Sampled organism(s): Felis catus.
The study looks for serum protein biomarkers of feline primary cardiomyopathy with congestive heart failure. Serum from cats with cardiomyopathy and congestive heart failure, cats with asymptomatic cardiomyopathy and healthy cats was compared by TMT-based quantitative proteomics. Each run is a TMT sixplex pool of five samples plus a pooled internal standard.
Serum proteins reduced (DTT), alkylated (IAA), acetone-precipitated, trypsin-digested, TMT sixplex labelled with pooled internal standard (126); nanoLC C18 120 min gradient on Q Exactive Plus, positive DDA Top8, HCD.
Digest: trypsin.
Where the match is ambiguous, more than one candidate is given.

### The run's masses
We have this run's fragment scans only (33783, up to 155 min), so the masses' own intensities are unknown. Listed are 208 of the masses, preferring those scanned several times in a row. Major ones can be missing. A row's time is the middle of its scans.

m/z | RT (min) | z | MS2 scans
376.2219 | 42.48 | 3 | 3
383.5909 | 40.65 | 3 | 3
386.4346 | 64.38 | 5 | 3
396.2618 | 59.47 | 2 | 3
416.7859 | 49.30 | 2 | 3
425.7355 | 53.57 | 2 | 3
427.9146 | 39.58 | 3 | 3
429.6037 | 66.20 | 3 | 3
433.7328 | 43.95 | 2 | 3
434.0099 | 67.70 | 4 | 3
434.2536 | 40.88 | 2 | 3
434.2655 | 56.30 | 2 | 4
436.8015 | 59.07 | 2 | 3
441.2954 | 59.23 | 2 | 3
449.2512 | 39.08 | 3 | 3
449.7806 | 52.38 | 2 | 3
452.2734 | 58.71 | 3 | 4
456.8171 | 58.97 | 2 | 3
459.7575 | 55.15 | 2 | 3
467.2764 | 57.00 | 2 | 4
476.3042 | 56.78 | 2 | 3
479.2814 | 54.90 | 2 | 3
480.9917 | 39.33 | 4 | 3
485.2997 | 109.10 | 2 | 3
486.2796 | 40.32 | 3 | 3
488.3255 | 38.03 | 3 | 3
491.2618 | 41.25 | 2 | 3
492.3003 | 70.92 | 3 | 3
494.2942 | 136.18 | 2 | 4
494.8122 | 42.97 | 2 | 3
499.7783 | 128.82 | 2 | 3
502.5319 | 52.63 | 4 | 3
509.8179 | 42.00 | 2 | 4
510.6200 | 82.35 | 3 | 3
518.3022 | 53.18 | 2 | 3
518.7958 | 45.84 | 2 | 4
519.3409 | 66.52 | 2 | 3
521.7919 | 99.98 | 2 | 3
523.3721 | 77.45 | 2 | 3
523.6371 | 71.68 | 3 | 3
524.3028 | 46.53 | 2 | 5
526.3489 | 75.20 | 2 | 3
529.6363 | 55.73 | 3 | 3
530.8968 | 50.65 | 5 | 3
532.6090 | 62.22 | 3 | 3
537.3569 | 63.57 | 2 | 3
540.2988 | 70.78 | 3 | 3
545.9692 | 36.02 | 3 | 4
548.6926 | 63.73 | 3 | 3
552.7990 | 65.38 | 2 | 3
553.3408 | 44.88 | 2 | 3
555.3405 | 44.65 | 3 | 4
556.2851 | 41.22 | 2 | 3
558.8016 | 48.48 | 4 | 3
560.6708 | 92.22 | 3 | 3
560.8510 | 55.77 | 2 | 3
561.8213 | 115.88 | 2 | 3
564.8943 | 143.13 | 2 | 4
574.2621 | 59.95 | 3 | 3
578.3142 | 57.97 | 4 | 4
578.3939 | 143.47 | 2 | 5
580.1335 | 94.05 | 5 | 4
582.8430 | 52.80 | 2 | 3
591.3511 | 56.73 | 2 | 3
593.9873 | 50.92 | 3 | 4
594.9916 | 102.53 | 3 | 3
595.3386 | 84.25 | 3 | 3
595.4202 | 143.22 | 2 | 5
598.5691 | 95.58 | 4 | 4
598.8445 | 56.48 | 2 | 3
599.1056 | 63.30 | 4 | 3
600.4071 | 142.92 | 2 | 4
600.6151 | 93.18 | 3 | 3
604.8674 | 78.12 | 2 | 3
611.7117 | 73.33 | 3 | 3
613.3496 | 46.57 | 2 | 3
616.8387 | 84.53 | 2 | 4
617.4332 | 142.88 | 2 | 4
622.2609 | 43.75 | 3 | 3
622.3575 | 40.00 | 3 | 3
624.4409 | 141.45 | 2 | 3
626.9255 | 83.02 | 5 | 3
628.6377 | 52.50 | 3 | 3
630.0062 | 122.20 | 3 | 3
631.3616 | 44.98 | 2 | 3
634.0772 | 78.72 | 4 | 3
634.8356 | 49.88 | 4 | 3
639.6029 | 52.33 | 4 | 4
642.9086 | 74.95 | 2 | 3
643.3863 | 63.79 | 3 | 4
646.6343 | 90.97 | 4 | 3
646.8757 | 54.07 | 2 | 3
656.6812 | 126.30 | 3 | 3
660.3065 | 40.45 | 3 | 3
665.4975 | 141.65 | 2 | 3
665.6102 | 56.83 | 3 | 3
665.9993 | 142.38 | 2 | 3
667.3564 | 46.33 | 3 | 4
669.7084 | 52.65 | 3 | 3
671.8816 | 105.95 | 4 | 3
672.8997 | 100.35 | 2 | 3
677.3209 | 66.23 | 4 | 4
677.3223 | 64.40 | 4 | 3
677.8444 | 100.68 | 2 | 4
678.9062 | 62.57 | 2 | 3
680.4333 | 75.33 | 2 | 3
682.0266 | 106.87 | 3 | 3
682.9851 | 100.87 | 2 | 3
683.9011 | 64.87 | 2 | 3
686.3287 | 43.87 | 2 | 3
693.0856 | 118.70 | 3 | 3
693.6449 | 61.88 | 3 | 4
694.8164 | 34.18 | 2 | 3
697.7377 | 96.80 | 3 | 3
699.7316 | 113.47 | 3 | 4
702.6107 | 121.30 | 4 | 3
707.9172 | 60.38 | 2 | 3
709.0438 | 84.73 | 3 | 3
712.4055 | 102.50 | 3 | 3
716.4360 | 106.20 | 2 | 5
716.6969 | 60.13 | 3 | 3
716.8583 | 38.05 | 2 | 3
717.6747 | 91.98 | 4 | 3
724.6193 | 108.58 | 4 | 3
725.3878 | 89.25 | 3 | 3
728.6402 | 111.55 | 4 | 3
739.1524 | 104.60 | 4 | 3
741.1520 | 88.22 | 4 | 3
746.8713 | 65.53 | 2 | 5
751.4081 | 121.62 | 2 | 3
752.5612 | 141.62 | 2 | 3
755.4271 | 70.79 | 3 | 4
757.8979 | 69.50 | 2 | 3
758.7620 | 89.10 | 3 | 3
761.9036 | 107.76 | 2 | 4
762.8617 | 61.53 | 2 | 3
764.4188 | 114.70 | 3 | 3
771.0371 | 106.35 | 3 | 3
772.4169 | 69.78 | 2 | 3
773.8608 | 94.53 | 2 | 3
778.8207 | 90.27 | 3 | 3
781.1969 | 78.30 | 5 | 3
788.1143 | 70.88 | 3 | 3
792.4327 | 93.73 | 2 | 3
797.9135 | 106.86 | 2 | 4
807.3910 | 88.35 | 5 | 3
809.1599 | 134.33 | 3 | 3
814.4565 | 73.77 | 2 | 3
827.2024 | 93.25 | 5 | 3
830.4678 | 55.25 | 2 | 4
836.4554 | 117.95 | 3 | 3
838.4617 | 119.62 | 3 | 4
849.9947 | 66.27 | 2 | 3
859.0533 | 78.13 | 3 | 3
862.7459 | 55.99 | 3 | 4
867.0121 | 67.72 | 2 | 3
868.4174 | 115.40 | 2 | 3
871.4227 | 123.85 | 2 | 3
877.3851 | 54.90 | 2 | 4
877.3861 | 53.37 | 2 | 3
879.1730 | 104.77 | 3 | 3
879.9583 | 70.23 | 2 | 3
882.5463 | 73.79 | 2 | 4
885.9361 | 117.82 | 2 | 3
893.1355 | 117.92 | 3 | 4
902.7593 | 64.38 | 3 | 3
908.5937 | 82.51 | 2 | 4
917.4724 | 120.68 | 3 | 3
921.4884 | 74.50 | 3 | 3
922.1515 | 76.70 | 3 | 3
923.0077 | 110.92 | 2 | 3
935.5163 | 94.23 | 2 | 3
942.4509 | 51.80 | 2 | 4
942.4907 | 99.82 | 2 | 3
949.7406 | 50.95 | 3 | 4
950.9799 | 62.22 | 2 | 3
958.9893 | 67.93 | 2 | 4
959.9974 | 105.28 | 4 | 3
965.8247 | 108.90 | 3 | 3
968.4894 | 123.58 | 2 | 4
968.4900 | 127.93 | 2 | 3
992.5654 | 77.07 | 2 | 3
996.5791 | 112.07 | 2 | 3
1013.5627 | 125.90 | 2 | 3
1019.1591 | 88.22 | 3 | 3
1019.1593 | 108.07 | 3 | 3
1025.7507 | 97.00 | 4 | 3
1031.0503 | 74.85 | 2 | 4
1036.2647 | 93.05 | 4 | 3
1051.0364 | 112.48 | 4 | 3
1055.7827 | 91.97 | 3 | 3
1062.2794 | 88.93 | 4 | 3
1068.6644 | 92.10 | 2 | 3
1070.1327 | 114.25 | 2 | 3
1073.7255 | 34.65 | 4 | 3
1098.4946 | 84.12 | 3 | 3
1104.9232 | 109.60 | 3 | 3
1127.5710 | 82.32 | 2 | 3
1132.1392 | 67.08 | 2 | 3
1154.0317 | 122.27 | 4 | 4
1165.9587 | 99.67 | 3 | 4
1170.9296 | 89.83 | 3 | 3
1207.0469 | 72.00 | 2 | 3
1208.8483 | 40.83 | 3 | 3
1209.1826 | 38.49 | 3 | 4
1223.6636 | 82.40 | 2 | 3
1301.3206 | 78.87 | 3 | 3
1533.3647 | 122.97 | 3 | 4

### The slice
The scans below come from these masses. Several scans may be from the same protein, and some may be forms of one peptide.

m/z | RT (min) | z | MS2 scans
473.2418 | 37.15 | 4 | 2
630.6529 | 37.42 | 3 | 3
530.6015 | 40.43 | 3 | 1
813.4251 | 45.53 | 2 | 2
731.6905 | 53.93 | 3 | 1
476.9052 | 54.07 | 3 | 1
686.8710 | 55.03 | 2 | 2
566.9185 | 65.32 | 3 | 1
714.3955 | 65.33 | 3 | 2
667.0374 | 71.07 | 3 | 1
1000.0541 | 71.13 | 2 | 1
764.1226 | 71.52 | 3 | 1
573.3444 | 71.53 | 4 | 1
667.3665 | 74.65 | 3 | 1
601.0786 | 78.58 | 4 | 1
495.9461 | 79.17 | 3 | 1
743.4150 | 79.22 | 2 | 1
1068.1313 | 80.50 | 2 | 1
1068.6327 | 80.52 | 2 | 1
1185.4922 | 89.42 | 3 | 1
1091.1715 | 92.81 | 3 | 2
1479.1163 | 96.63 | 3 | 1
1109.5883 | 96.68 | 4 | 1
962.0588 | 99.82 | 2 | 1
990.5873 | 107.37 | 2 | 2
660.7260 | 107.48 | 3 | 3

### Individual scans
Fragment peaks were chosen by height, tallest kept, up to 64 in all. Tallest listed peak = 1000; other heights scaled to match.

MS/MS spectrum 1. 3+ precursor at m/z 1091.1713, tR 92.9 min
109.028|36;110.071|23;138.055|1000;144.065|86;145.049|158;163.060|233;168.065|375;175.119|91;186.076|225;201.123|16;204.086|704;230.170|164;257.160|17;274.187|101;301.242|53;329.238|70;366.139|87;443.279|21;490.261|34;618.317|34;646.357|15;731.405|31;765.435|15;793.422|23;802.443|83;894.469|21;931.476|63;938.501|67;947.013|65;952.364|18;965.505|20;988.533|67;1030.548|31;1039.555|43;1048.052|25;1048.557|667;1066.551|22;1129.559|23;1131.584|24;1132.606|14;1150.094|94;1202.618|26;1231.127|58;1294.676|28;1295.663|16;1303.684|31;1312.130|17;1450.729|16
Ranking: {"(+229.16)-VN(+1378.48)FTATVEALQSEVR": "90%"}
Protein: Pregnancy zone protein-like (PZP, A0ABI7YCX2)
Annotated peaks:
- 138.06: ox HexNAc fragment
- 204.09: ox HexNAc
- 1048.56: Y1++
- 168.07: ox HexNAc-2H2O
- 186.08: ox HexNAc-H2O
- 230.17: whole tag
- 274.19: y2
- 1150.09: Y2++
- 175.12: y1
- 366.14: ox HexHexNAc
- 144.07: ox HexNAc fragment
- 802.44: y7
- 329.24: b1
- 947.01: Y0++
- 931.48: y8
- 1231.13: Y3++
- 301.24: a1
- 618.32: y5
- 490.26: y4
- 731.41: y6
- 1303.68: y12
- 1030.55: y9
- 1202.62: y11
- 1131.58: y10
- 443.28: b2
- 257.16: y2-NH3
- 1312.13: Y4++
- 1450.73: y13
- 201.12: internal TV

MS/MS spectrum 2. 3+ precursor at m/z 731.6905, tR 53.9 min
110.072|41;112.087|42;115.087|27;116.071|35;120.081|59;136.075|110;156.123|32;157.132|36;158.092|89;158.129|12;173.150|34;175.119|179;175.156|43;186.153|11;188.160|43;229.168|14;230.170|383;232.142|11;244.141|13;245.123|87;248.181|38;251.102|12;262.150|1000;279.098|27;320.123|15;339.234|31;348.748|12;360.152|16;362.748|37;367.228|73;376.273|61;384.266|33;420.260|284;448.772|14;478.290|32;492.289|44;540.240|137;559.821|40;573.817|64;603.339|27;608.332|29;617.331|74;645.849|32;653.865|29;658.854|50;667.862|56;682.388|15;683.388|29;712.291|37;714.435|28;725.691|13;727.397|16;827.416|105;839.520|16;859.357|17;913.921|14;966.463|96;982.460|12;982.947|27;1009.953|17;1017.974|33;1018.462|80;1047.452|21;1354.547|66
Ranking: {"(+229.16)-HK(+229.16)DGSYSTFGDYDSR": "99%"}
Protein: Pregnancy zone protein-like (PZP, A0ABI7YCX2)
Annotated peaks:
- 262.15: y2
- 230.17: whole tag
- 420.26: b3++
- 175.12: y1
- 540.24: y4
- 136.08: immonium Y
- 827.42: b11++
- 966.46: b13++
- 158.09: y1-NH3
- 245.12: y2-NH3
- 617.33: b7++
- 367.23: b1
- 1354.55: y12
- 573.82: b6++
- 120.08: immonium F
- 667.86: b8++
- 658.85: b8-H2O++
- 492.29: b5++
- 112.09: immonium R-NH3
- 110.07: immonium H
- 712.29: y6
- 362.75: b2++
- 339.23: a1
- 608.33: b7-H2O++
- 279.10: internal DY
- 859.36: y7
- 360.15: y3-NH3
- 839.52: b3
- 320.12: internal FGD
- 913.92: y14++
- 448.77: b4++
- 725.69: parent-H2O+++
- 244.14: y2-H2O
- 251.10: internal SY

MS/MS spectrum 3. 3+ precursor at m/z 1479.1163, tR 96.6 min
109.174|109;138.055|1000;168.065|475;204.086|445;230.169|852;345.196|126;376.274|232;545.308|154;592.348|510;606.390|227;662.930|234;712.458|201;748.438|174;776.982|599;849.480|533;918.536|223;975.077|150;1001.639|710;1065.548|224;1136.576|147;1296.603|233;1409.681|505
Ranking: {"(+229.16)-DTVVK(+229.16)PLLVEPEGIEQEETFNTVLC(+57.02)ASETGVSEK(+229.16)": "90%"}
Protein: Pregnancy zone protein-like (PZP, A0ABI7YCX2)
Annotated peaks:
- 230.17: whole tag
- 1001.64: b5
- 776.98: b10++
- 849.48: y6
- 592.35: y3
- 1409.68: y11
- 662.93: b8++
- 1296.60: y10
- 376.27: y1
- 606.39: b7++
- 1065.55: y8
- 918.54: b13++
- 712.46: b9++
- 748.44: y5
- 545.31: b3
- 975.08: b14++
- 1136.58: y9
- 345.20: b1

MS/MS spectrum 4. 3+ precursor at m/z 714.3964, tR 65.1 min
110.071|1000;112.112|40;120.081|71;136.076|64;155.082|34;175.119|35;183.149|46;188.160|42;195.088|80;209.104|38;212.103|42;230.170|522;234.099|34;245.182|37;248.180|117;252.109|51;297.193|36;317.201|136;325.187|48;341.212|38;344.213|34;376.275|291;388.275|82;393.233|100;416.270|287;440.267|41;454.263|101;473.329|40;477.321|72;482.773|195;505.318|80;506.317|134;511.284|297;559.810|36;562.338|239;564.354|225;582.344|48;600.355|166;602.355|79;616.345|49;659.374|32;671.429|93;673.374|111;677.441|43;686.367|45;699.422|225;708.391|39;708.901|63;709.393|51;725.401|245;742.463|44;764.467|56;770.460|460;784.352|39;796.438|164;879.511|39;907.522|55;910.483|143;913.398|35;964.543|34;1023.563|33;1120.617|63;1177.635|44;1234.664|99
Ranking: {"(+229.16)-SVPSVAHGGPLNAYGEK(+229.16)": "99%"}
Protein: Pregnancy zone protein-like (PZP, A0ABI7YCX2)
Annotated peaks:
- 110.07: immonium H
- 230.17: whole tag
- 770.46: b6
- 511.28: b9++
- 376.28: y1
- 416.27: b2
- 725.40: y4
- 562.34: y3
- 699.42: b5
- 482.77: b8++
- 600.36: b4
- 796.44: y5
- 910.48: y6
- 317.20: b1
- 673.37: b12++
- 454.26: b7++
- 1234.66: y10
- 671.43: a5
- 388.28: a2
- 195.09: internal HG
- 505.32: y2
- 136.08: immonium Y
- 1120.62: y8
- 907.52: b7
- 252.11: internal HGG
- 582.34: b4-H2O
- 325.19: internal PLN
- 686.37: y11++
- 742.46: a6
- 1177.64: y9
- 212.10: internal GGP
- 708.39: parent-H2O+++
- 209.10: internal AH
- 559.81: b10++
- 155.08: internal GP
- 964.54: b8
- 1023.56: y7

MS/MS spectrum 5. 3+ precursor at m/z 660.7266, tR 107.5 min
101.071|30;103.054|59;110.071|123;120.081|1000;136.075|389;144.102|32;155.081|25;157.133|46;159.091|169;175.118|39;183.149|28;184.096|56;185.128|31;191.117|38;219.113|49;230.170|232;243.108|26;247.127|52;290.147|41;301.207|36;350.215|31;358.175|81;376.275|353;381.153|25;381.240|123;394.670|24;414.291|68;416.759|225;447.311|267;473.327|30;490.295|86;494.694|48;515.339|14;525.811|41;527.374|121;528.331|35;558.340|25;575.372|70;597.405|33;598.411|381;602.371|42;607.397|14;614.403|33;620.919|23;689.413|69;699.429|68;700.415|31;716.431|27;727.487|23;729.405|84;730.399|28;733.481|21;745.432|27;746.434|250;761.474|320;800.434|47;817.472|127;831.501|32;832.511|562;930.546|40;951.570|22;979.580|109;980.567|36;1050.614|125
Ranking: {"(+229.16)-ALLAYAFALAGNQAK(+229.16)": "99%"}
Protein: Pregnancy zone protein-like (PZP, A0ABI7YCX2)
Annotated peaks:
- 120.08: immonium F
- 832.51: b6
- 136.08: immonium Y
- 598.41: b4
- 376.28: y1
- 761.47: b5
- 447.31: y2
- 746.43: y5
- 230.17: whole tag
- 817.47: y6
- 1050.61: b8
- 527.37: b3
- 979.58: b7
- 729.41: y5-NH3
- 575.37: y3
- 689.41: y4
- 414.29: b2
- 219.11: internal AF
- 157.13: internal LA-CO
- 290.15: internal AFA
- 191.12: internal AF-CO
- 301.21: b1
- 185.13: internal LA
- 101.07: immonium Q
- 243.11: internal NQ
- 558.34: y3-NH3
- 733.48: a5

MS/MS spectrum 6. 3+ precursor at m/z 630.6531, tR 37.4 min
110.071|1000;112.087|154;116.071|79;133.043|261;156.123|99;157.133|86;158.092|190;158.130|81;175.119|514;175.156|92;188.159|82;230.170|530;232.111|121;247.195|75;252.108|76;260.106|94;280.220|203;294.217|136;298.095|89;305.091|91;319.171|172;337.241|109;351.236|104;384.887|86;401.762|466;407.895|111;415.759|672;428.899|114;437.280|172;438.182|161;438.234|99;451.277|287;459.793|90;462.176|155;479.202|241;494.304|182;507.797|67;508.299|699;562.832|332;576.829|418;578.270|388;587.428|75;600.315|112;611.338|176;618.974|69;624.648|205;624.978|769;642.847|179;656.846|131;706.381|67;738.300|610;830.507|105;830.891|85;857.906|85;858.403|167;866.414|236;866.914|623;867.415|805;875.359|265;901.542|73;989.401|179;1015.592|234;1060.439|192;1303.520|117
Ranking: {"(+229.16)-K(+229.16)NEANHC(+57.02)VC(+57.02)GSR": "99%"}
Protein: Pregnancy zone protein-like (PZP, A0ABI7YCX2)
Annotated peaks:
- 110.07: immonium H
- 624.98: parent-NH3+++
- 508.30: b5++
- 415.76: b3++
- 738.30: y6
- 230.17: whole tag
- 175.12: y1
- 576.83: b6++
- 578.27: y5
- 451.28: b4++
- 875.36: y7
- 133.04: immonium C(cam)
- 479.20: y4
- 1015.59: b5
- 624.65: parent-H2O+++
- 1060.44: y9
- 158.09: y1-NH3
- 989.40: y8
- 319.17: y3
- 438.18: y7++
- 462.18: y4-NH3
- 112.09: immonium R-NH3
- 294.22: b1++
- 656.85: b7++
- 232.11: internal C(+57.02)V-CO
- 1303.52: y11
- 830.51: b3
- 351.24: b2++
- 260.11: internal C(+57.02)V
- 305.09: internal C(+57.02)GS
- 298.10: internal HC(+57.02)
- 252.11: internal NH
- 587.43: b1
- 901.54: b4
- 706.38: b8++

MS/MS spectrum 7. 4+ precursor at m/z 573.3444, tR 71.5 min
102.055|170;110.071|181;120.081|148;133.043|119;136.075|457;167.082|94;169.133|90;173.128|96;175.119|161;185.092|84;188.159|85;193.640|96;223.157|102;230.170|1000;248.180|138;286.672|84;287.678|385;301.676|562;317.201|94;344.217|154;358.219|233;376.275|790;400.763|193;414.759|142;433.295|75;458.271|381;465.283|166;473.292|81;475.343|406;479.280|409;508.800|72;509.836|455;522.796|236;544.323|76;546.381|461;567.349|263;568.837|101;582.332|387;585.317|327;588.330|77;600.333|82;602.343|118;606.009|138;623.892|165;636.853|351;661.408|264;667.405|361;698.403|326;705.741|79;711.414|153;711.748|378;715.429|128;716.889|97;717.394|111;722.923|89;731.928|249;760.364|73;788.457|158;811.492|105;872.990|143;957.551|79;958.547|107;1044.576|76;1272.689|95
Ranking: {"(+229.16)-RSELLESLDK(+229.16)DAVK(+229.16)": "99%"}
Protein: Pregnancy zone protein-like (PZP, A0ABI7YCX2)
Annotated peaks:
- 230.17: whole tag
- 376.28: y1
- 301.68: b3++
- 546.38: y3
- 509.84: y5++
- 479.28: b6++
- 475.34: y2
- 582.33: b11+++
- 667.41: y8++
- 636.85: b9++
- 585.32: b3-NH3
- 698.40: b4-NH3
- 661.41: y4
- 567.35: y6++
- 731.93: y9++
- 522.80: b7++
- 358.22: b4++
- 102.06: immonium E
- 623.89: y7++
- 872.99: b11++
- 414.76: b5++
- 606.01: b12+++
- 715.43: b4
- 602.34: b3
- 811.49: b5-NH3
- 568.84: parent-H2O++++
- 193.64: b1++
- 1272.69: b9
- 722.92: y9-H2O++
- 473.29: internal DK(+229.16)
- 957.55: b6
- 1044.58: b7

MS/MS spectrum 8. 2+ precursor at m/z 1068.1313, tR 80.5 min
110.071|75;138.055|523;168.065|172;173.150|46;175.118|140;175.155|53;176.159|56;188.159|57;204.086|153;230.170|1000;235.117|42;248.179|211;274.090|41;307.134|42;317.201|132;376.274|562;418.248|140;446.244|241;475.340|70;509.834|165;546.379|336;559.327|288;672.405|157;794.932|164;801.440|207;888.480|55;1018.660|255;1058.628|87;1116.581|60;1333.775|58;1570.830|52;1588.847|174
Ranking: {"(+229.16)-SELLESLDK(+229.16)DAVK(+229.16) with an M+1 precursor": "99%"}
Protein: Pregnancy zone protein-like (PZP, A0ABI7YCX2)
Annotated peaks:
- 230.17: whole tag
- 376.27: y1
- 546.38: y3
- 559.33: b3
- 1018.66: y5
- 446.24: b2
- 801.44: b5
- 1588.85: b10
- 794.93: b10++
- 672.41: b4
- 418.25: a2
- 317.20: b1
- 1058.63: parent-H2O++
- 475.34: y2
- 1116.58: b8
- 1333.78: y8
- 888.48: b6

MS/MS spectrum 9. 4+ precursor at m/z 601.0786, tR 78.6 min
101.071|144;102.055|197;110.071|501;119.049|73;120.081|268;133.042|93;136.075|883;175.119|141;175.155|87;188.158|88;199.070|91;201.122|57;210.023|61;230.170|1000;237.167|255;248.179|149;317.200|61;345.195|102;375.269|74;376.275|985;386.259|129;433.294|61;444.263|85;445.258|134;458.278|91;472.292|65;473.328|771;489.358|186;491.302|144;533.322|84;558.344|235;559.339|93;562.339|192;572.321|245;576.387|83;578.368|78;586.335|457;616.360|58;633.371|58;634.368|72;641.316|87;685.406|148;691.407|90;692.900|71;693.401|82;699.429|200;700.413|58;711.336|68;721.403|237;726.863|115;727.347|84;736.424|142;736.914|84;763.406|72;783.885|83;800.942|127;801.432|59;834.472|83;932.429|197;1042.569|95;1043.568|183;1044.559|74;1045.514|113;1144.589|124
Ranking: {"(+229.16)-C(+57.02)INAEDIVHNGIVYTPK(+229.16)": "90%"}
Protein: Pregnancy zone protein-like (PZP, A0ABI7YCX2)
Annotated peaks:
- 230.17: whole tag
- 376.28: y1
- 136.08: immonium Y
- 473.33: y2
- 110.07: immonium H
- 237.17: y2++
- 102.06: immonium E
- 932.43: b6
- 1144.59: b8
- 726.86: b11++
- 1045.51: b7
- 133.04: immonium C(cam)
- 641.32: b9++

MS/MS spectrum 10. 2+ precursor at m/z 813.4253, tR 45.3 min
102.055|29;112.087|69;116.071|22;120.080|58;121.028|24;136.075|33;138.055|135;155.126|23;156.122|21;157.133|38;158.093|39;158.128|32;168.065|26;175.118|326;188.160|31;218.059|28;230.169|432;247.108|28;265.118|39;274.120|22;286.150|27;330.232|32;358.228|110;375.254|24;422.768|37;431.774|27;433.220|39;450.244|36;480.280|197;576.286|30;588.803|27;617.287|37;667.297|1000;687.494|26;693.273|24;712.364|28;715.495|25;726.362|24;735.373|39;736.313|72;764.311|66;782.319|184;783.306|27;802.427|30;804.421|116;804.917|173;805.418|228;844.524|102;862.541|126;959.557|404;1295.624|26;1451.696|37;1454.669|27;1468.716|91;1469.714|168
Ranking: {"(+229.16)-QK(+229.16)EN(+0.98)GC(+57.02)FQR": "99%"}
Protein: Pregnancy zone protein-like (PZP, A0ABI7YCX2)
Annotated peaks:
- 667.30: y5
- 230.17: whole tag
- 959.56: b4
- 175.12: y1
- 805.42: parent-NH3++ M+1
- 480.28: b4++
- 782.32: y6
- 804.92: parent-NH3++
- 804.42: parent-H2O++
- 358.23: b1
- 844.52: b3
- 112.09: immonium R-NH3
- 120.08: immonium F
- 158.09: y1-NH3
- 433.22: y3-NH3
- 450.24: y3
- 330.23: a1
- 102.06: immonium E
- 218.06: internal GC(+57.02)
- 286.15: y2-NH3
- 588.80: b6++
- 687.49: a2
- 715.50: b2
- 726.36: b8++

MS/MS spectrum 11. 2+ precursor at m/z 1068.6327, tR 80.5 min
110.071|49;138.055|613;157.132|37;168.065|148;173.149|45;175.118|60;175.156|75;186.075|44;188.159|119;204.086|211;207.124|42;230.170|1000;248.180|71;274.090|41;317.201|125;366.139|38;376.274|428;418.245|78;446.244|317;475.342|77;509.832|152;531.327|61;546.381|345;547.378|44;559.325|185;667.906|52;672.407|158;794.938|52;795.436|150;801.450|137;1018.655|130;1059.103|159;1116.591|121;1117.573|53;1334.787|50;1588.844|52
Ranking: {"(+229.16)-SELLESLDK(+229.16)DAVK(+229.16) with an M+2 precursor": "99%"}
Protein: Pregnancy zone protein-like (PZP, A0ABI7YCX2)
Annotated peaks:
- 230.17: whole tag
- 376.27: y1
- 546.38: y3
- 446.24: b2
- 559.33: b3
- 1059.10: parent-NH3++
- 672.41: b4
- 795.44: b10++ M+1
- 801.45: b5
- 1018.66: y5
- 317.20: b1
- 1116.59: b8
- 418.25: a2
- 475.34: y2
- 531.33: a3
- 794.94: b10++

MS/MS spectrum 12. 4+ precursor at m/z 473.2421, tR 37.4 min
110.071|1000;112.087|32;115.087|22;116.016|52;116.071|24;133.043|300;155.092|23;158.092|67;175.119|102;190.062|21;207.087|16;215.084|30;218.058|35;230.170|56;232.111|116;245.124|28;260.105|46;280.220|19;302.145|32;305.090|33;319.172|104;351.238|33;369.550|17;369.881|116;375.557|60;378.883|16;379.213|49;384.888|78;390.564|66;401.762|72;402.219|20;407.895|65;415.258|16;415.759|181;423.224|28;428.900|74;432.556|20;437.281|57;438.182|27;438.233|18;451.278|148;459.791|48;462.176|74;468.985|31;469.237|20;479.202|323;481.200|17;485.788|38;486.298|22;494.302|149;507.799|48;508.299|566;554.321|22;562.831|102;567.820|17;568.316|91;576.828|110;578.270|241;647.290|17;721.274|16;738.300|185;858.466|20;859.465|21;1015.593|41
The same neutral mass as scan 6, at another charge and at about the same time. Shared peaks include that scan's b5++, b6++, y1, y3, y4, y5, y6 and y7++.
Ranking: {"(+229.16)-K(+229.16)NEANHC(+57.02)VC(+57.02)GSR": "99%"}
Protein: Pregnancy zone protein-like (PZP, A0ABI7YCX2)
Annotated peaks:
- 110.07: immonium H
- 508.30: b5++
- 479.20: y4
- 133.04: immonium C(cam)
- 578.27: y5
- 738.30: y6
- 415.76: b3++
- 451.28: b4++
- 232.11: internal C(+57.02)V-CO
- 576.83: b6++
- 319.17: y3
- 175.12: y1
- 568.32: b6-NH3++
- 384.89: b6+++
- 462.18: y4-NH3
- 158.09: y1-NH3
- 230.17: whole tag
- 260.11: internal C(+57.02)V
- 1015.59: b5
- 218.06: internal C(+57.02)G
- 305.09: internal C(+57.02)GS
- 351.24: b2++
- 112.09: immonium R-NH3
- 302.15: y3-NH3
- 468.99: parent-NH3++++
- 245.12: y2-NH3
- 438.18: y7++
- 469.24: parent-NH3++++ M+1
- 438.23: b7+++
- 567.82: b6-H2O++
- 721.27: y6-NH3

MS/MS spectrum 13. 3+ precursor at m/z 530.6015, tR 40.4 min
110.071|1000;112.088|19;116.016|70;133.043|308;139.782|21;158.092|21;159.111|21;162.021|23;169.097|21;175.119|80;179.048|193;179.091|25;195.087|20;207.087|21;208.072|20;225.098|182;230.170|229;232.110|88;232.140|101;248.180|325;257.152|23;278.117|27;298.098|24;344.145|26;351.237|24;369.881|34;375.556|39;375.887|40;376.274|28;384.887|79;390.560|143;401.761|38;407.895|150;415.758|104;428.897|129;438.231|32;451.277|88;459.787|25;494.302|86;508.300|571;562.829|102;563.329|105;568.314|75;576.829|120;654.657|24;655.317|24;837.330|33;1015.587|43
Compared with scan 6, this peptide measures about 300.15 Da lighter. Recurring here: scan 6's b2++, b3++, b4++, b5, b5++ and b6++. Shifted by that mass: scan 6's y4 to 179.05 (y1 here), y5 to 278.12 (y2 here).
Ranking: {"(+229.16)-K(+229.16)NEANHC(+57.02)VC(+57.02)": "99%"}
Protein: Pregnancy zone protein-like (PZP, A0ABI7YCX2)
Annotated peaks:
- 110.07: immonium H
- 508.30: b5++
- 133.04: immonium C(cam)
- 230.17: whole tag
- 179.05: y1
- 576.83: b6++
- 415.76: b3++
- 451.28: b4++
- 568.31: b6-NH3++
- 1015.59: b5
- 278.12: y2
- 298.10: internal HC(+57.02)
- 351.24: b2++

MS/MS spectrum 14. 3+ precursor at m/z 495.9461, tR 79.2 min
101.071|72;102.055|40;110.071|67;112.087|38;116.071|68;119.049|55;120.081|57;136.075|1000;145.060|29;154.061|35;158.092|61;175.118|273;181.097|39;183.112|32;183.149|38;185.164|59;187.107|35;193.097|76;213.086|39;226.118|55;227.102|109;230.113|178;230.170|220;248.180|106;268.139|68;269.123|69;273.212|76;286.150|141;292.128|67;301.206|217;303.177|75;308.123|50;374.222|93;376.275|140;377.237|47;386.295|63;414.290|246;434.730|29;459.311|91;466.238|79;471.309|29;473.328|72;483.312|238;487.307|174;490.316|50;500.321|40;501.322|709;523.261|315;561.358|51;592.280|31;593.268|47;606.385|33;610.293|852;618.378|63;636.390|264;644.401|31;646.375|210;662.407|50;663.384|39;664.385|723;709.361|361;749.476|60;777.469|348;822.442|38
Ranking: {"(+229.16)-AISYLVSGYQR": "99%"}
Protein: Pregnancy zone protein-like (PZP, A0ABI7YCX2)
Annotated peaks:
- 136.08: immonium Y
- 610.29: y5
- 664.39: b4
- 501.32: b3
- 709.36: y6
- 777.47: b5
- 523.26: y4
- 175.12: y1
- 636.39: a4
- 414.29: b2
- 483.31: b3-H2O
- 230.17: whole tag
- 301.21: b1
- 646.38: b4-H2O
- 286.15: y2-NH3
- 466.24: y3
- 273.21: a1
- 303.18: y2
- 473.33: a3
- 101.07: immonium Q
- 292.13: internal YQ
- 386.30: a2
- 158.09: y1-NH3
- 749.48: a5
- 308.12: internal SGY
- 593.27: y5-NH3
- 822.44: y7
- 112.09: immonium R-NH3
- 187.11: internal VS
- 592.28: y5-H2O
- 145.06: internal SG

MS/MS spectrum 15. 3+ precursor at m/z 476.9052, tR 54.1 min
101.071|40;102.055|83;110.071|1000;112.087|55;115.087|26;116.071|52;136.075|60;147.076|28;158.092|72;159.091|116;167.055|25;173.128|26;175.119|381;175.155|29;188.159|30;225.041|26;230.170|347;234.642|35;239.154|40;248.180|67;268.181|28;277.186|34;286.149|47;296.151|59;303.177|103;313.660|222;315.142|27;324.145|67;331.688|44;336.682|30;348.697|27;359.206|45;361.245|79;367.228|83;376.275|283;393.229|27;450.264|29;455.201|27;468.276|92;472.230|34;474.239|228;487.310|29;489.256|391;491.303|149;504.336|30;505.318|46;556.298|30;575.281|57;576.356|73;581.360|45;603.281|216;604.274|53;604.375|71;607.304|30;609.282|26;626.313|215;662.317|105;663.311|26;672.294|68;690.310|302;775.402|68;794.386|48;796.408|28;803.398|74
Ranking: {"(+229.16)-EDESIHWQR": "99%"}
Protein: Pregnancy zone protein-like (PZP, A0ABI7YCX2)
Annotated peaks:
- 110.07: immonium H
- 489.26: y3
- 175.12: y1
- 230.17: whole tag
- 690.31: b4
- 474.24: b2
- 313.66: y4++
- 603.28: b3
- 626.31: y4
- 159.09: immonium W
- 662.32: a4
- 303.18: y2
- 102.06: immonium E
- 803.40: b5
- 158.09: y1-NH3
- 775.40: a5
- 324.15: internal HW
- 296.15: internal HW-CO
- 575.28: a3
- 112.09: immonium R-NH3
- 286.15: y2-NH3
- 101.07: immonium Q
- 472.23: y3-NH3
- 315.14: internal WQ
- 609.28: y4-NH3

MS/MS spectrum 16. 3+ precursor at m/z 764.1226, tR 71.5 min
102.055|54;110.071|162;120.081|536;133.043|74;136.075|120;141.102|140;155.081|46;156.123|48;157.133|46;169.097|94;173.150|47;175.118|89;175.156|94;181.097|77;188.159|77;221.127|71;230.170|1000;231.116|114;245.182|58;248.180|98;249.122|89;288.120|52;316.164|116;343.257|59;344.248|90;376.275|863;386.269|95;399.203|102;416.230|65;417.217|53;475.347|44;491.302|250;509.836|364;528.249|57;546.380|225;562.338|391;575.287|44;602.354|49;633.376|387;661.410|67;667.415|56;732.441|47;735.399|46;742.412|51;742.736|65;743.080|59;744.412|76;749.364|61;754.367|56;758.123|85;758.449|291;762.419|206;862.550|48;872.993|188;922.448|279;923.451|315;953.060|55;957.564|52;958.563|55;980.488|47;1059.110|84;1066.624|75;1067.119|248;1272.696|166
The same neutral mass as scan 7, in a different charge state and at about the same time. Recurring here: that scan's b9, b11++, y1, y2, y3, y4, y5++ and y8++.
Ranking: {"(+229.16)-RSELLESLDK(+229.16)DAVK(+229.16)": "99%"}
Protein: Pregnancy zone protein-like (PZP, A0ABI7YCX2)
Annotated peaks:
- 230.17: whole tag
- 376.28: y1
- 509.84: y5++
- 758.45: parent-NH3+++
- 546.38: y3
- 872.99: b11++
- 1272.70: b9
- 386.27: b1
- 758.12: parent-H2O+++
- 661.41: y4
- 667.42: y8++
- 958.56: b6 M+1
- 953.06: y13++
- 102.06: immonium E
- 957.56: b6
- 602.35: b3
- 475.35: y2

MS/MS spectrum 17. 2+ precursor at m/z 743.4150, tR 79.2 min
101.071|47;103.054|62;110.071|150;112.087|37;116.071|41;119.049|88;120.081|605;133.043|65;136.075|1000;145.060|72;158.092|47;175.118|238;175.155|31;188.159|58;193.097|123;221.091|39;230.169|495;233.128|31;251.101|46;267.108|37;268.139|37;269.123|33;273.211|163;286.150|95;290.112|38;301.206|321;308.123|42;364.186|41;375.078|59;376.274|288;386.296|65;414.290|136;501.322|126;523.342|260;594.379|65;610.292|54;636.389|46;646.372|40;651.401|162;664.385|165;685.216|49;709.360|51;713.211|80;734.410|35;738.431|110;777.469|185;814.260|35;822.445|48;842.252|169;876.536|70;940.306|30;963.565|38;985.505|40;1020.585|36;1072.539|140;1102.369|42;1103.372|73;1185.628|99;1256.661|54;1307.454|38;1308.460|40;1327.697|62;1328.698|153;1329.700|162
Same neutral mass as scan 14, at another charge and at about the same time. Recurring here: scan 14's b2, b3, b4, b5, y1, y5, y6 and y7.
Ranking: {"(+229.16)-AISYLVSGYQR": "99%"}
Protein: Pregnancy zone protein-like (PZP, A0ABI7YCX2)
Annotated peaks:
- 136.08: immonium Y
- 230.17: whole tag
- 301.21: b1
- 175.12: y1
- 777.47: b5
- 664.39: b4
- 273.21: a1
- 1072.54: y9
- 414.29: b2
- 501.32: b3
- 193.10: internal GY-CO
- 1185.63: y10
- 286.15: y2-NH3
- 145.06: internal SG
- 876.54: b6
- 386.30: a2
- 610.29: y5
- 709.36: y6
- 822.45: y7
- 158.09: y1-NH3
- 101.07: immonium Q
- 636.39: a4
- 251.10: internal SY
- 308.12: internal SGY
- 364.19: internal ISY
- 985.51: y8
- 646.37: b4-H2O
- 221.09: internal GY
- 290.11: internal SGY-H2O
- 963.57: b7
- 112.09: immonium R-NH3
- 1020.59: b8
- 734.41: parent-H2O++

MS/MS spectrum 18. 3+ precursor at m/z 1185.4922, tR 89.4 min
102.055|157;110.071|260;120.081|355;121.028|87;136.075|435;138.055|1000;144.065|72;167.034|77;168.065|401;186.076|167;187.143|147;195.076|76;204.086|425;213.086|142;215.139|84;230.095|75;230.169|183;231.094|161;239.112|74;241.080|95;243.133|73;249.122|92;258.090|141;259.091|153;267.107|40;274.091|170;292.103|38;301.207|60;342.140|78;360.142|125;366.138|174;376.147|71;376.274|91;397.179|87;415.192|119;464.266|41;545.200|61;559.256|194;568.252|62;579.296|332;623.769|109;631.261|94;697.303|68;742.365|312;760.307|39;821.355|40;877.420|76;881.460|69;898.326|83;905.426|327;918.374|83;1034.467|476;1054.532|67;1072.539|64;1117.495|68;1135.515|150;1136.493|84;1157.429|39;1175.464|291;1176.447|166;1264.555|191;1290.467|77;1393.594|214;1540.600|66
Ranking: {"(+229.16)-AYDYYETEEFTIEEYSDPC(+57.02)SAESEHTSA with an M+2 precursor": "99%"}
Protein: Pregnancy zone protein-like (PZP, A0ABI7YCX2)
Annotated peaks:
- 1034.47: b6
- 136.08: immonium Y
- 120.08: immonium F
- 579.30: b3
- 905.43: b5
- 742.37: b4
- 1175.46: y11
- 110.07: immonium H
- 1393.59: b9
- 1264.56: b8
- 230.17: whole tag
- 102.06: immonium E
- 259.09: internal EE
- 1135.52: b7
- 187.14: internal TI-CO
- 213.09: internal DP
- 258.09: internal PC(+57.02)
- 360.14: internal ETE
- 415.19: y4
- 241.08: internal EE-H2O
- 631.26: y6
- 249.12: internal FT
- 397.18: y4-H2O
- 215.14: internal TI
- 918.37: y9
- 1290.47: y12
- 230.10: internal PC(+57.02)-CO
- 239.11: internal HT
- 243.13: internal IE
- 1117.50: b7-H2O
- 1540.60: y14
- 545.20: internal PC(+57.02)SAE
- 301.21: b1
- 464.27: b2
- 267.11: internal EH
- 760.31: y7

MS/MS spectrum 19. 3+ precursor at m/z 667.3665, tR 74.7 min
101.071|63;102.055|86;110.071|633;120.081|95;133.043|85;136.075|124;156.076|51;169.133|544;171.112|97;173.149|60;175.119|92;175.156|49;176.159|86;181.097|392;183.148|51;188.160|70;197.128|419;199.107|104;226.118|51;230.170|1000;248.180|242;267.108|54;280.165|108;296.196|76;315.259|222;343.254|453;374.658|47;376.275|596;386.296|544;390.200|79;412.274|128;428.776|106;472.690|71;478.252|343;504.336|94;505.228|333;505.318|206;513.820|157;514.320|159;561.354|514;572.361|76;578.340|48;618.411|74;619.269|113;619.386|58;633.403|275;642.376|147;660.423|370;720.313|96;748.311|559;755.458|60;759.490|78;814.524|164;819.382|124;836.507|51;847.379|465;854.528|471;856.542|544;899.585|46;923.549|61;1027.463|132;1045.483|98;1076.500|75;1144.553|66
Ranking: {"(+229.16)-C(+57.02)N(+0.98)NEVPTVPVVGQK(+229.16)": "98%"}
Protein: Pregnancy zone protein-like (PZP, A0ABI7YCX2)
Annotated peaks:
- 230.17: whole tag
- 376.28: y1
- 748.31: b4
- 856.54: y6
- 561.35: y3
- 847.38: b5
- 660.42: y4
- 505.23: b2
- 1027.46: b7-H2O
- 819.38: a5
- 619.27: b3
- 428.78: y6++
- 1045.48: b7
- 720.31: a4
- 504.34: y2
- 102.06: immonium E
- 133.04: immonium C(cam)
- 390.20: b1
- 759.49: y5
- 296.20: internal VPV
- 1144.55: b8
- 101.07: immonium Q

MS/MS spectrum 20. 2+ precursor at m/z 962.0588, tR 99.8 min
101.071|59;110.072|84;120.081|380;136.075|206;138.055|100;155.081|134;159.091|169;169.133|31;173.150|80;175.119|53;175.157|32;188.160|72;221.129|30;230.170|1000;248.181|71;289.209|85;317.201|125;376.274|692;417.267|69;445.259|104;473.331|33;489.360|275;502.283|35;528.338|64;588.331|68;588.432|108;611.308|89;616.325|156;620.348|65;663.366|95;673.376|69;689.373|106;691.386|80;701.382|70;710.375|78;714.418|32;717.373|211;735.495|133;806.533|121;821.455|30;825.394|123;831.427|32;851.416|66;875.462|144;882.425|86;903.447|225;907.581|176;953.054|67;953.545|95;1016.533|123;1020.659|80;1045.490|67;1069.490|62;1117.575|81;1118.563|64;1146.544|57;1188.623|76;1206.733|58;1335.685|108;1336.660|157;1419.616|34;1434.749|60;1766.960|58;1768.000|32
Ranking: {"(+229.16)-SQGNTWLTAFVLK(+229.16)": "99%"}
Protein: Pregnancy zone protein-like (PZP, A0ABI7YCX2)
Annotated peaks:
- 230.17: whole tag
- 376.27: y1
- 120.08: immonium F
- 489.36: y2
- 903.45: b6
- 717.37: b5
- 907.58: y6
- 159.09: immonium W
- 616.33: b4
- 735.50: y4
- 317.20: b1
- 1016.53: b7
- 806.53: y5
- 588.43: y3
- 1335.69: b10
- 689.37: a5
- 445.26: b2
- 953.55: parent-NH3++
- 289.21: a1
- 1117.58: b8
- 1020.66: y7
- 1188.62: b9
- 417.27: a2
- 588.33: a4
- 953.05: parent-H2O++
- 1434.75: b11
- 101.07: immonium Q
- 1206.73: y8
- 502.28: b3

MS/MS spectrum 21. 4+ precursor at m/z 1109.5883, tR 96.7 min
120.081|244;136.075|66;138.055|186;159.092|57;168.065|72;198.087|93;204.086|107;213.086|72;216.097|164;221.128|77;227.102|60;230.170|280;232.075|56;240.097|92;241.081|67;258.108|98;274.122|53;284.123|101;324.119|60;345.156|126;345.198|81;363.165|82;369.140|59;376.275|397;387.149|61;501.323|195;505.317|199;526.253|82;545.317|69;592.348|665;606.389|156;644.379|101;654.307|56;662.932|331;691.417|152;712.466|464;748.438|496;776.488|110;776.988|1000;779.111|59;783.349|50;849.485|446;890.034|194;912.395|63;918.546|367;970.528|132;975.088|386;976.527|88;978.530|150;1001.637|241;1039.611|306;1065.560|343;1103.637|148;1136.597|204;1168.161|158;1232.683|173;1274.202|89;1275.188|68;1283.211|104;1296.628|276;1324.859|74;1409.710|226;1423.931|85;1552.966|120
The same neutral mass as scan 3, at another charge and at about the same time. Shared peaks include scan 3's y1, y3, y5, y6, y8, y9, y10 and y11.
Ranking: {"(+229.16)-DTVVK(+229.16)PLLVEPEGIEQEETFNTVLC(+57.02)ASETGVSEK(+229.16)": "99%"}
Protein: Pregnancy zone protein-like (PZP, A0ABI7YCX2)
Annotated peaks:
- 776.99: b10++
- 592.35: y3
- 748.44: y5
- 712.47: b9++
- 849.49: y6
- 376.28: y1
- 975.09: b14++
- 918.55: b13++
- 1065.56: y8
- 662.93: b8++
- 1039.61: b15++
- 230.17: whole tag
- 1296.63: y10
- 120.08: immonium F
- 1001.64: b5
- 1409.71: y11
- 1136.60: y9
- 505.32: y2
- 501.32: b5++
- 890.03: b12++
- 1232.68: b18++
- 216.10: internal NT
- 1168.16: b17++
- 606.39: b7++
- 691.42: y4
- 978.53: y7
- 1103.64: b16++
- 345.16: internal LC(+57.02)A
- 1552.97: b10
- 1283.21: b19++
- 644.38: b4
- 284.12: internal PEG
- 258.11: internal EQ
- 198.09: internal NT-H2O
- 240.10: internal EQ-H2O
- 1274.20: b19-H2O++
- 1423.93: b9
- 363.17: internal TFN
- 526.25: internal PEGIE
- 345.20: b1
- 1324.86: b8
- 545.32: b3
- 387.15: internal EQE
- 227.10: internal EP
- 369.14: internal EQE-H2O
- 654.31: internal PEGIEQ
- 232.08: internal C(+57.02)A
- 274.12: internal LC(+57.02)

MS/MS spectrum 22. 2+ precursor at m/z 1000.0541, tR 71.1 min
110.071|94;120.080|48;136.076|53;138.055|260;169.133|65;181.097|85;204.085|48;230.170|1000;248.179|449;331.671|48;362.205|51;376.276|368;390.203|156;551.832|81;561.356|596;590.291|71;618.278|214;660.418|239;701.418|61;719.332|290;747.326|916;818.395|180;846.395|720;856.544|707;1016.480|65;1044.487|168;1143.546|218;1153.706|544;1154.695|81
Compared with scan 19, this peptide measures about 0.98 Da lighter. Shared peaks include that scan's b1, y1, y3, y4 and y6. Shifted by that mass: that scan's b3 to 618.28, b4 to 747.33, b5 to 846.40, b7 to 1044.49, b8 to 1143.55.
Ranking: {"(+229.16)-C(+57.02)NNEVPTVPVVGQK(+229.16)": "99%"}
Protein: Pregnancy zone protein-like (PZP, A0ABI7YCX2)
Annotated peaks:
- 230.17: whole tag
- 747.33: b4
- 846.40: b5
- 856.54: y6
- 561.36: y3
- 1153.71: y9
- 376.28: y1
- 719.33: a4
- 660.42: y4
- 1143.55: b8
- 618.28: b3
- 818.40: a5
- 1044.49: b7
- 390.20: b1
- 590.29: a3
- 362.21: a1

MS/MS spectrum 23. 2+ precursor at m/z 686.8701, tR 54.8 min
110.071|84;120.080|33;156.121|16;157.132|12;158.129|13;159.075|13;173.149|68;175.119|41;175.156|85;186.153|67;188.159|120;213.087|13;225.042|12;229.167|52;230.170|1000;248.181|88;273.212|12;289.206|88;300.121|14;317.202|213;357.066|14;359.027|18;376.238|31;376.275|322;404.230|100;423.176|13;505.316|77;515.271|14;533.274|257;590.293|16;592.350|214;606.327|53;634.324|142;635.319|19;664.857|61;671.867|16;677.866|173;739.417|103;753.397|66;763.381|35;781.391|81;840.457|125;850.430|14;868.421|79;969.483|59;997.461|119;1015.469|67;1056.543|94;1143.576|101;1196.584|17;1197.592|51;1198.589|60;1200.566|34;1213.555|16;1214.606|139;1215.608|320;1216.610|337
Ranking: {"(+229.16)-SSETFSEK(+229.16)": "99%"}
Protein: Pregnancy zone protein-like (PZP, A0ABI7YCX2)
Annotated peaks:
- 230.17: whole tag
- 376.28: y1
- 533.27: b3
- 592.35: y3
- 317.20: b1
- 677.87: parent-H2O++
- 634.32: b4
- 840.46: y5
- 997.46: b7
- 739.42: y4
- 404.23: b2
- 1056.54: y7
- 289.21: a1
- 781.39: b5
- 868.42: b6
- 505.32: y2
- 753.40: a5
- 606.33: a4
- 763.38: b5-H2O
- 120.08: immonium F
- 376.24: a2
- 515.27: b3-H2O

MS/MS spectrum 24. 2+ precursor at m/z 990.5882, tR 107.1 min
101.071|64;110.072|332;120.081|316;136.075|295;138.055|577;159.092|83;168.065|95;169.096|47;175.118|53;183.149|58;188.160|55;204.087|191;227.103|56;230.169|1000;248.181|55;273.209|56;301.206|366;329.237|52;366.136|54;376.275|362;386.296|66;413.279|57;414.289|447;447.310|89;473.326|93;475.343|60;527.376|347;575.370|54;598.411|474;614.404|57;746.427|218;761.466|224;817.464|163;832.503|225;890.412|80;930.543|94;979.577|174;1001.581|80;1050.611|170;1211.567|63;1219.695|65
The same neutral mass as scan 5, at another charge and at about the same time. The peaks in common include that scan's b6, b7, b8, y1, y2, y3, y5 and y6.
Ranking: {"(+229.16)-ALLAYAFALAGNQAK(+229.16)": "99%"}
Protein: Pregnancy zone protein-like (PZP, A0ABI7YCX2)
Annotated peaks:
- 230.17: whole tag
- 598.41: b4
- 414.29: b2
- 301.21: b1
- 376.28: y1
- 527.38: b3
- 120.08: immonium F
- 136.08: immonium Y
- 832.50: b6
- 761.47: b5
- 746.43: y5
- 979.58: b7
- 1050.61: b8
- 817.46: y6
- 930.54: y7
- 447.31: y2
- 1001.58: y8
- 386.30: a2
- 1219.70: y10
- 101.07: immonium Q
- 273.21: a1
- 575.37: y3

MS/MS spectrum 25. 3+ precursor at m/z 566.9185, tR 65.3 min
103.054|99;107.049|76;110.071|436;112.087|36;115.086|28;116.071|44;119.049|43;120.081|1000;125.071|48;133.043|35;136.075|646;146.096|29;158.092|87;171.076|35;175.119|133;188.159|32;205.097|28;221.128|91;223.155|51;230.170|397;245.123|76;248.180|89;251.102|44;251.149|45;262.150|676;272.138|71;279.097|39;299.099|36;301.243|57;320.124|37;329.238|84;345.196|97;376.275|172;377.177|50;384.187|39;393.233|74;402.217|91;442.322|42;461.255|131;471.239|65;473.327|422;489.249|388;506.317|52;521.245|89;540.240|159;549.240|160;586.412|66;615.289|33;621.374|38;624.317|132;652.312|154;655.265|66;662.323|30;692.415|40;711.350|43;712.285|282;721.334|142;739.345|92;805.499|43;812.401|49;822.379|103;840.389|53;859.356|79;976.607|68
Compared with scan 2, this peptide measures about 494.32 Da lighter. The peaks in common include scan 2's y1, y2, y4, y6 and y7. Shifted by that mass: scan 2's b3 to 345.20 (b1 here).
Ranking: {"(+229.16)-DGSYSTFGDYDSR": "99%"}
Protein: Pregnancy zone protein-like (PZP, A0ABI7YCX2)
Annotated peaks:
- 120.08: immonium F
- 262.15: y2
- 136.08: immonium Y
- 230.17: whole tag
- 489.25: b3
- 712.29: y6
- 540.24: y4
- 652.31: b4
- 721.33: b5-H2O
- 175.12: y1
- 624.32: a4
- 461.26: a3
- 822.38: b6-H2O
- 345.20: b1
- 739.35: b5
- 402.22: b2
- 158.09: y1-NH3
- 859.36: y7
- 245.12: y2-NH3
- 655.27: y5
- 471.24: b3-H2O
- 840.39: b6
- 377.18: y3
- 812.40: a6
- 251.10: internal SY
- 711.35: a5
- 279.10: internal DY
- 320.12: internal FGD
- 112.09: immonium R-NH3
- 205.10: internal FG

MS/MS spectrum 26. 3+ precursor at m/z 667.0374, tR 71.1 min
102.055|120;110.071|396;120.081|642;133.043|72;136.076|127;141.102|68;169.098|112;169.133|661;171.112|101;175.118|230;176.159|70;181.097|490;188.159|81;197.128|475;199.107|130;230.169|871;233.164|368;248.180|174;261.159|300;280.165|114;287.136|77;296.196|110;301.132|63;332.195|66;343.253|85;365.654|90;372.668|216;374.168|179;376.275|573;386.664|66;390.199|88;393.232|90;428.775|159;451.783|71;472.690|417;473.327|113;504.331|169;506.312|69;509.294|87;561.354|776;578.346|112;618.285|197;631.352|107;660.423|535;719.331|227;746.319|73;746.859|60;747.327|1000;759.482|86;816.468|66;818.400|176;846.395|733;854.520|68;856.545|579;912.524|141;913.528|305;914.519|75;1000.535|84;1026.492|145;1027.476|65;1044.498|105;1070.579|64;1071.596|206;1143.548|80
The same neutral mass as scan 22, at another charge and at about the same time. The peaks in common include that scan's b3, b4, b5, b7, y1, y3, y4 and y6.
Ranking: {"(+229.16)-C(+57.02)NNEVPTVPVVGQK(+229.16)": "99%"}
Protein: Pregnancy zone protein-like (PZP, A0ABI7YCX2)
Annotated peaks:
- 747.33: b4
- 230.17: whole tag
- 561.35: y3
- 846.40: b5
- 856.55: y6
- 376.28: y1
- 660.42: y4
- 719.33: a4
- 618.29: b3
- 818.40: a5
- 504.33: y2
- 428.78: y6++
- 1026.49: b7-H2O
- 102.06: immonium E
- 296.20: internal VPV
- 1044.50: b7
- 390.20: b1
- 133.04: immonium C(cam)
- 1027.48: b7-NH3

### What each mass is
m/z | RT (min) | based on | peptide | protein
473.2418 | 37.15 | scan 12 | (+229.16)-K(+229.16)NEANHC(+57.02)VC(+57.02)GSR | PZP
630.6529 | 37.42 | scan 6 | (+229.16)-K(+229.16)NEANHC(+57.02)VC(+57.02)GSR | PZP
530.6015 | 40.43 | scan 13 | (+229.16)-K(+229.16)NEANHC(+57.02)VC(+57.02) | PZP
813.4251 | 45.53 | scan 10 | (+229.16)-QK(+229.16)EN(+0.98)GC(+57.02)FQR | PZP
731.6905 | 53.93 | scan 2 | (+229.16)-HK(+229.16)DGSYSTFGDYDSR | PZP
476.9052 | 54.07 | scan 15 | (+229.16)-EDESIHWQR | PZP
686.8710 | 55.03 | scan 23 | (+229.16)-SSETFSEK(+229.16) | PZP
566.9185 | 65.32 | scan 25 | (+229.16)-DGSYSTFGDYDSR | PZP
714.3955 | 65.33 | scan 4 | (+229.16)-SVPSVAHGGPLNAYGEK(+229.16) | PZP
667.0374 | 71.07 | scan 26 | (+229.16)-C(+57.02)NNEVPTVPVVGQK(+229.16) | PZP
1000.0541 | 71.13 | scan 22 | (+229.16)-C(+57.02)NNEVPTVPVVGQK(+229.16) | PZP
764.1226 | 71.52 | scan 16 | (+229.16)-RSELLESLDK(+229.16)DAVK(+229.16) | PZP
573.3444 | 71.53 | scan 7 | (+229.16)-RSELLESLDK(+229.16)DAVK(+229.16) | PZP
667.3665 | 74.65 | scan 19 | (+229.16)-C(+57.02)N(+0.98)NEVPTVPVVGQK(+229.16) | PZP
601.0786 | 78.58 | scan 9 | (+229.16)-C(+57.02)INAEDIVHNGIVYTPK(+229.16) | PZP
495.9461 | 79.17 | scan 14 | (+229.16)-AISYLVSGYQR | PZP
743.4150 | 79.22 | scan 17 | (+229.16)-AISYLVSGYQR | PZP
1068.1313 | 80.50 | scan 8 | (+229.16)-SELLESLDK(+229.16)DAVK(+229.16) with an M+1 precursor | PZP
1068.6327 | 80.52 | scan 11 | (+229.16)-SELLESLDK(+229.16)DAVK(+229.16) with an M+2 precursor | PZP
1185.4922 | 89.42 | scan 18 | (+229.16)-AYDYYETEEFTIEEYSDPC(+57.02)SAESEHTSA with an M+2 precursor | PZP
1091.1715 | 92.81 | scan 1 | (+229.16)-VN(+1378.48)FTATVEALQSEVR | PZP
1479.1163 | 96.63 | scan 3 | (+229.16)-DTVVK(+229.16)PLLVEPEGIEQEETFNTVLC(+57.02)ASETGVSEK(+229.16) | PZP
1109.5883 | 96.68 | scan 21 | (+229.16)-DTVVK(+229.16)PLLVEPEGIEQEETFNTVLC(+57.02)ASETGVSEK(+229.16) | PZP
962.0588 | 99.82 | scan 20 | (+229.16)-SQGNTWLTAFVLK(+229.16) | PZP
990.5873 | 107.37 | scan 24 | (+229.16)-ALLAYAFALAGNQAK(+229.16) | PZP
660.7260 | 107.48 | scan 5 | (+229.16)-ALLAYAFALAGNQAK(+229.16) | PZP

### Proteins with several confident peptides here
- Scans 1, 2, 3, 4, 5, 6, 7, 8, 9, 10, 11, 12, 13, 14, 15, 16, 17, 18, 19, 20, 21, 22, 23, 24, 25 and 26: 18 peptides of Pregnancy zone protein-like (PZP, A0ABI7YCX2). These scans cover residues 624-657, 848-859, 875-937, 1011-1021, 1027-1054, 1081-1089, 1156-1193, 1290-1297 and 1458-1485 of its 1485 residues.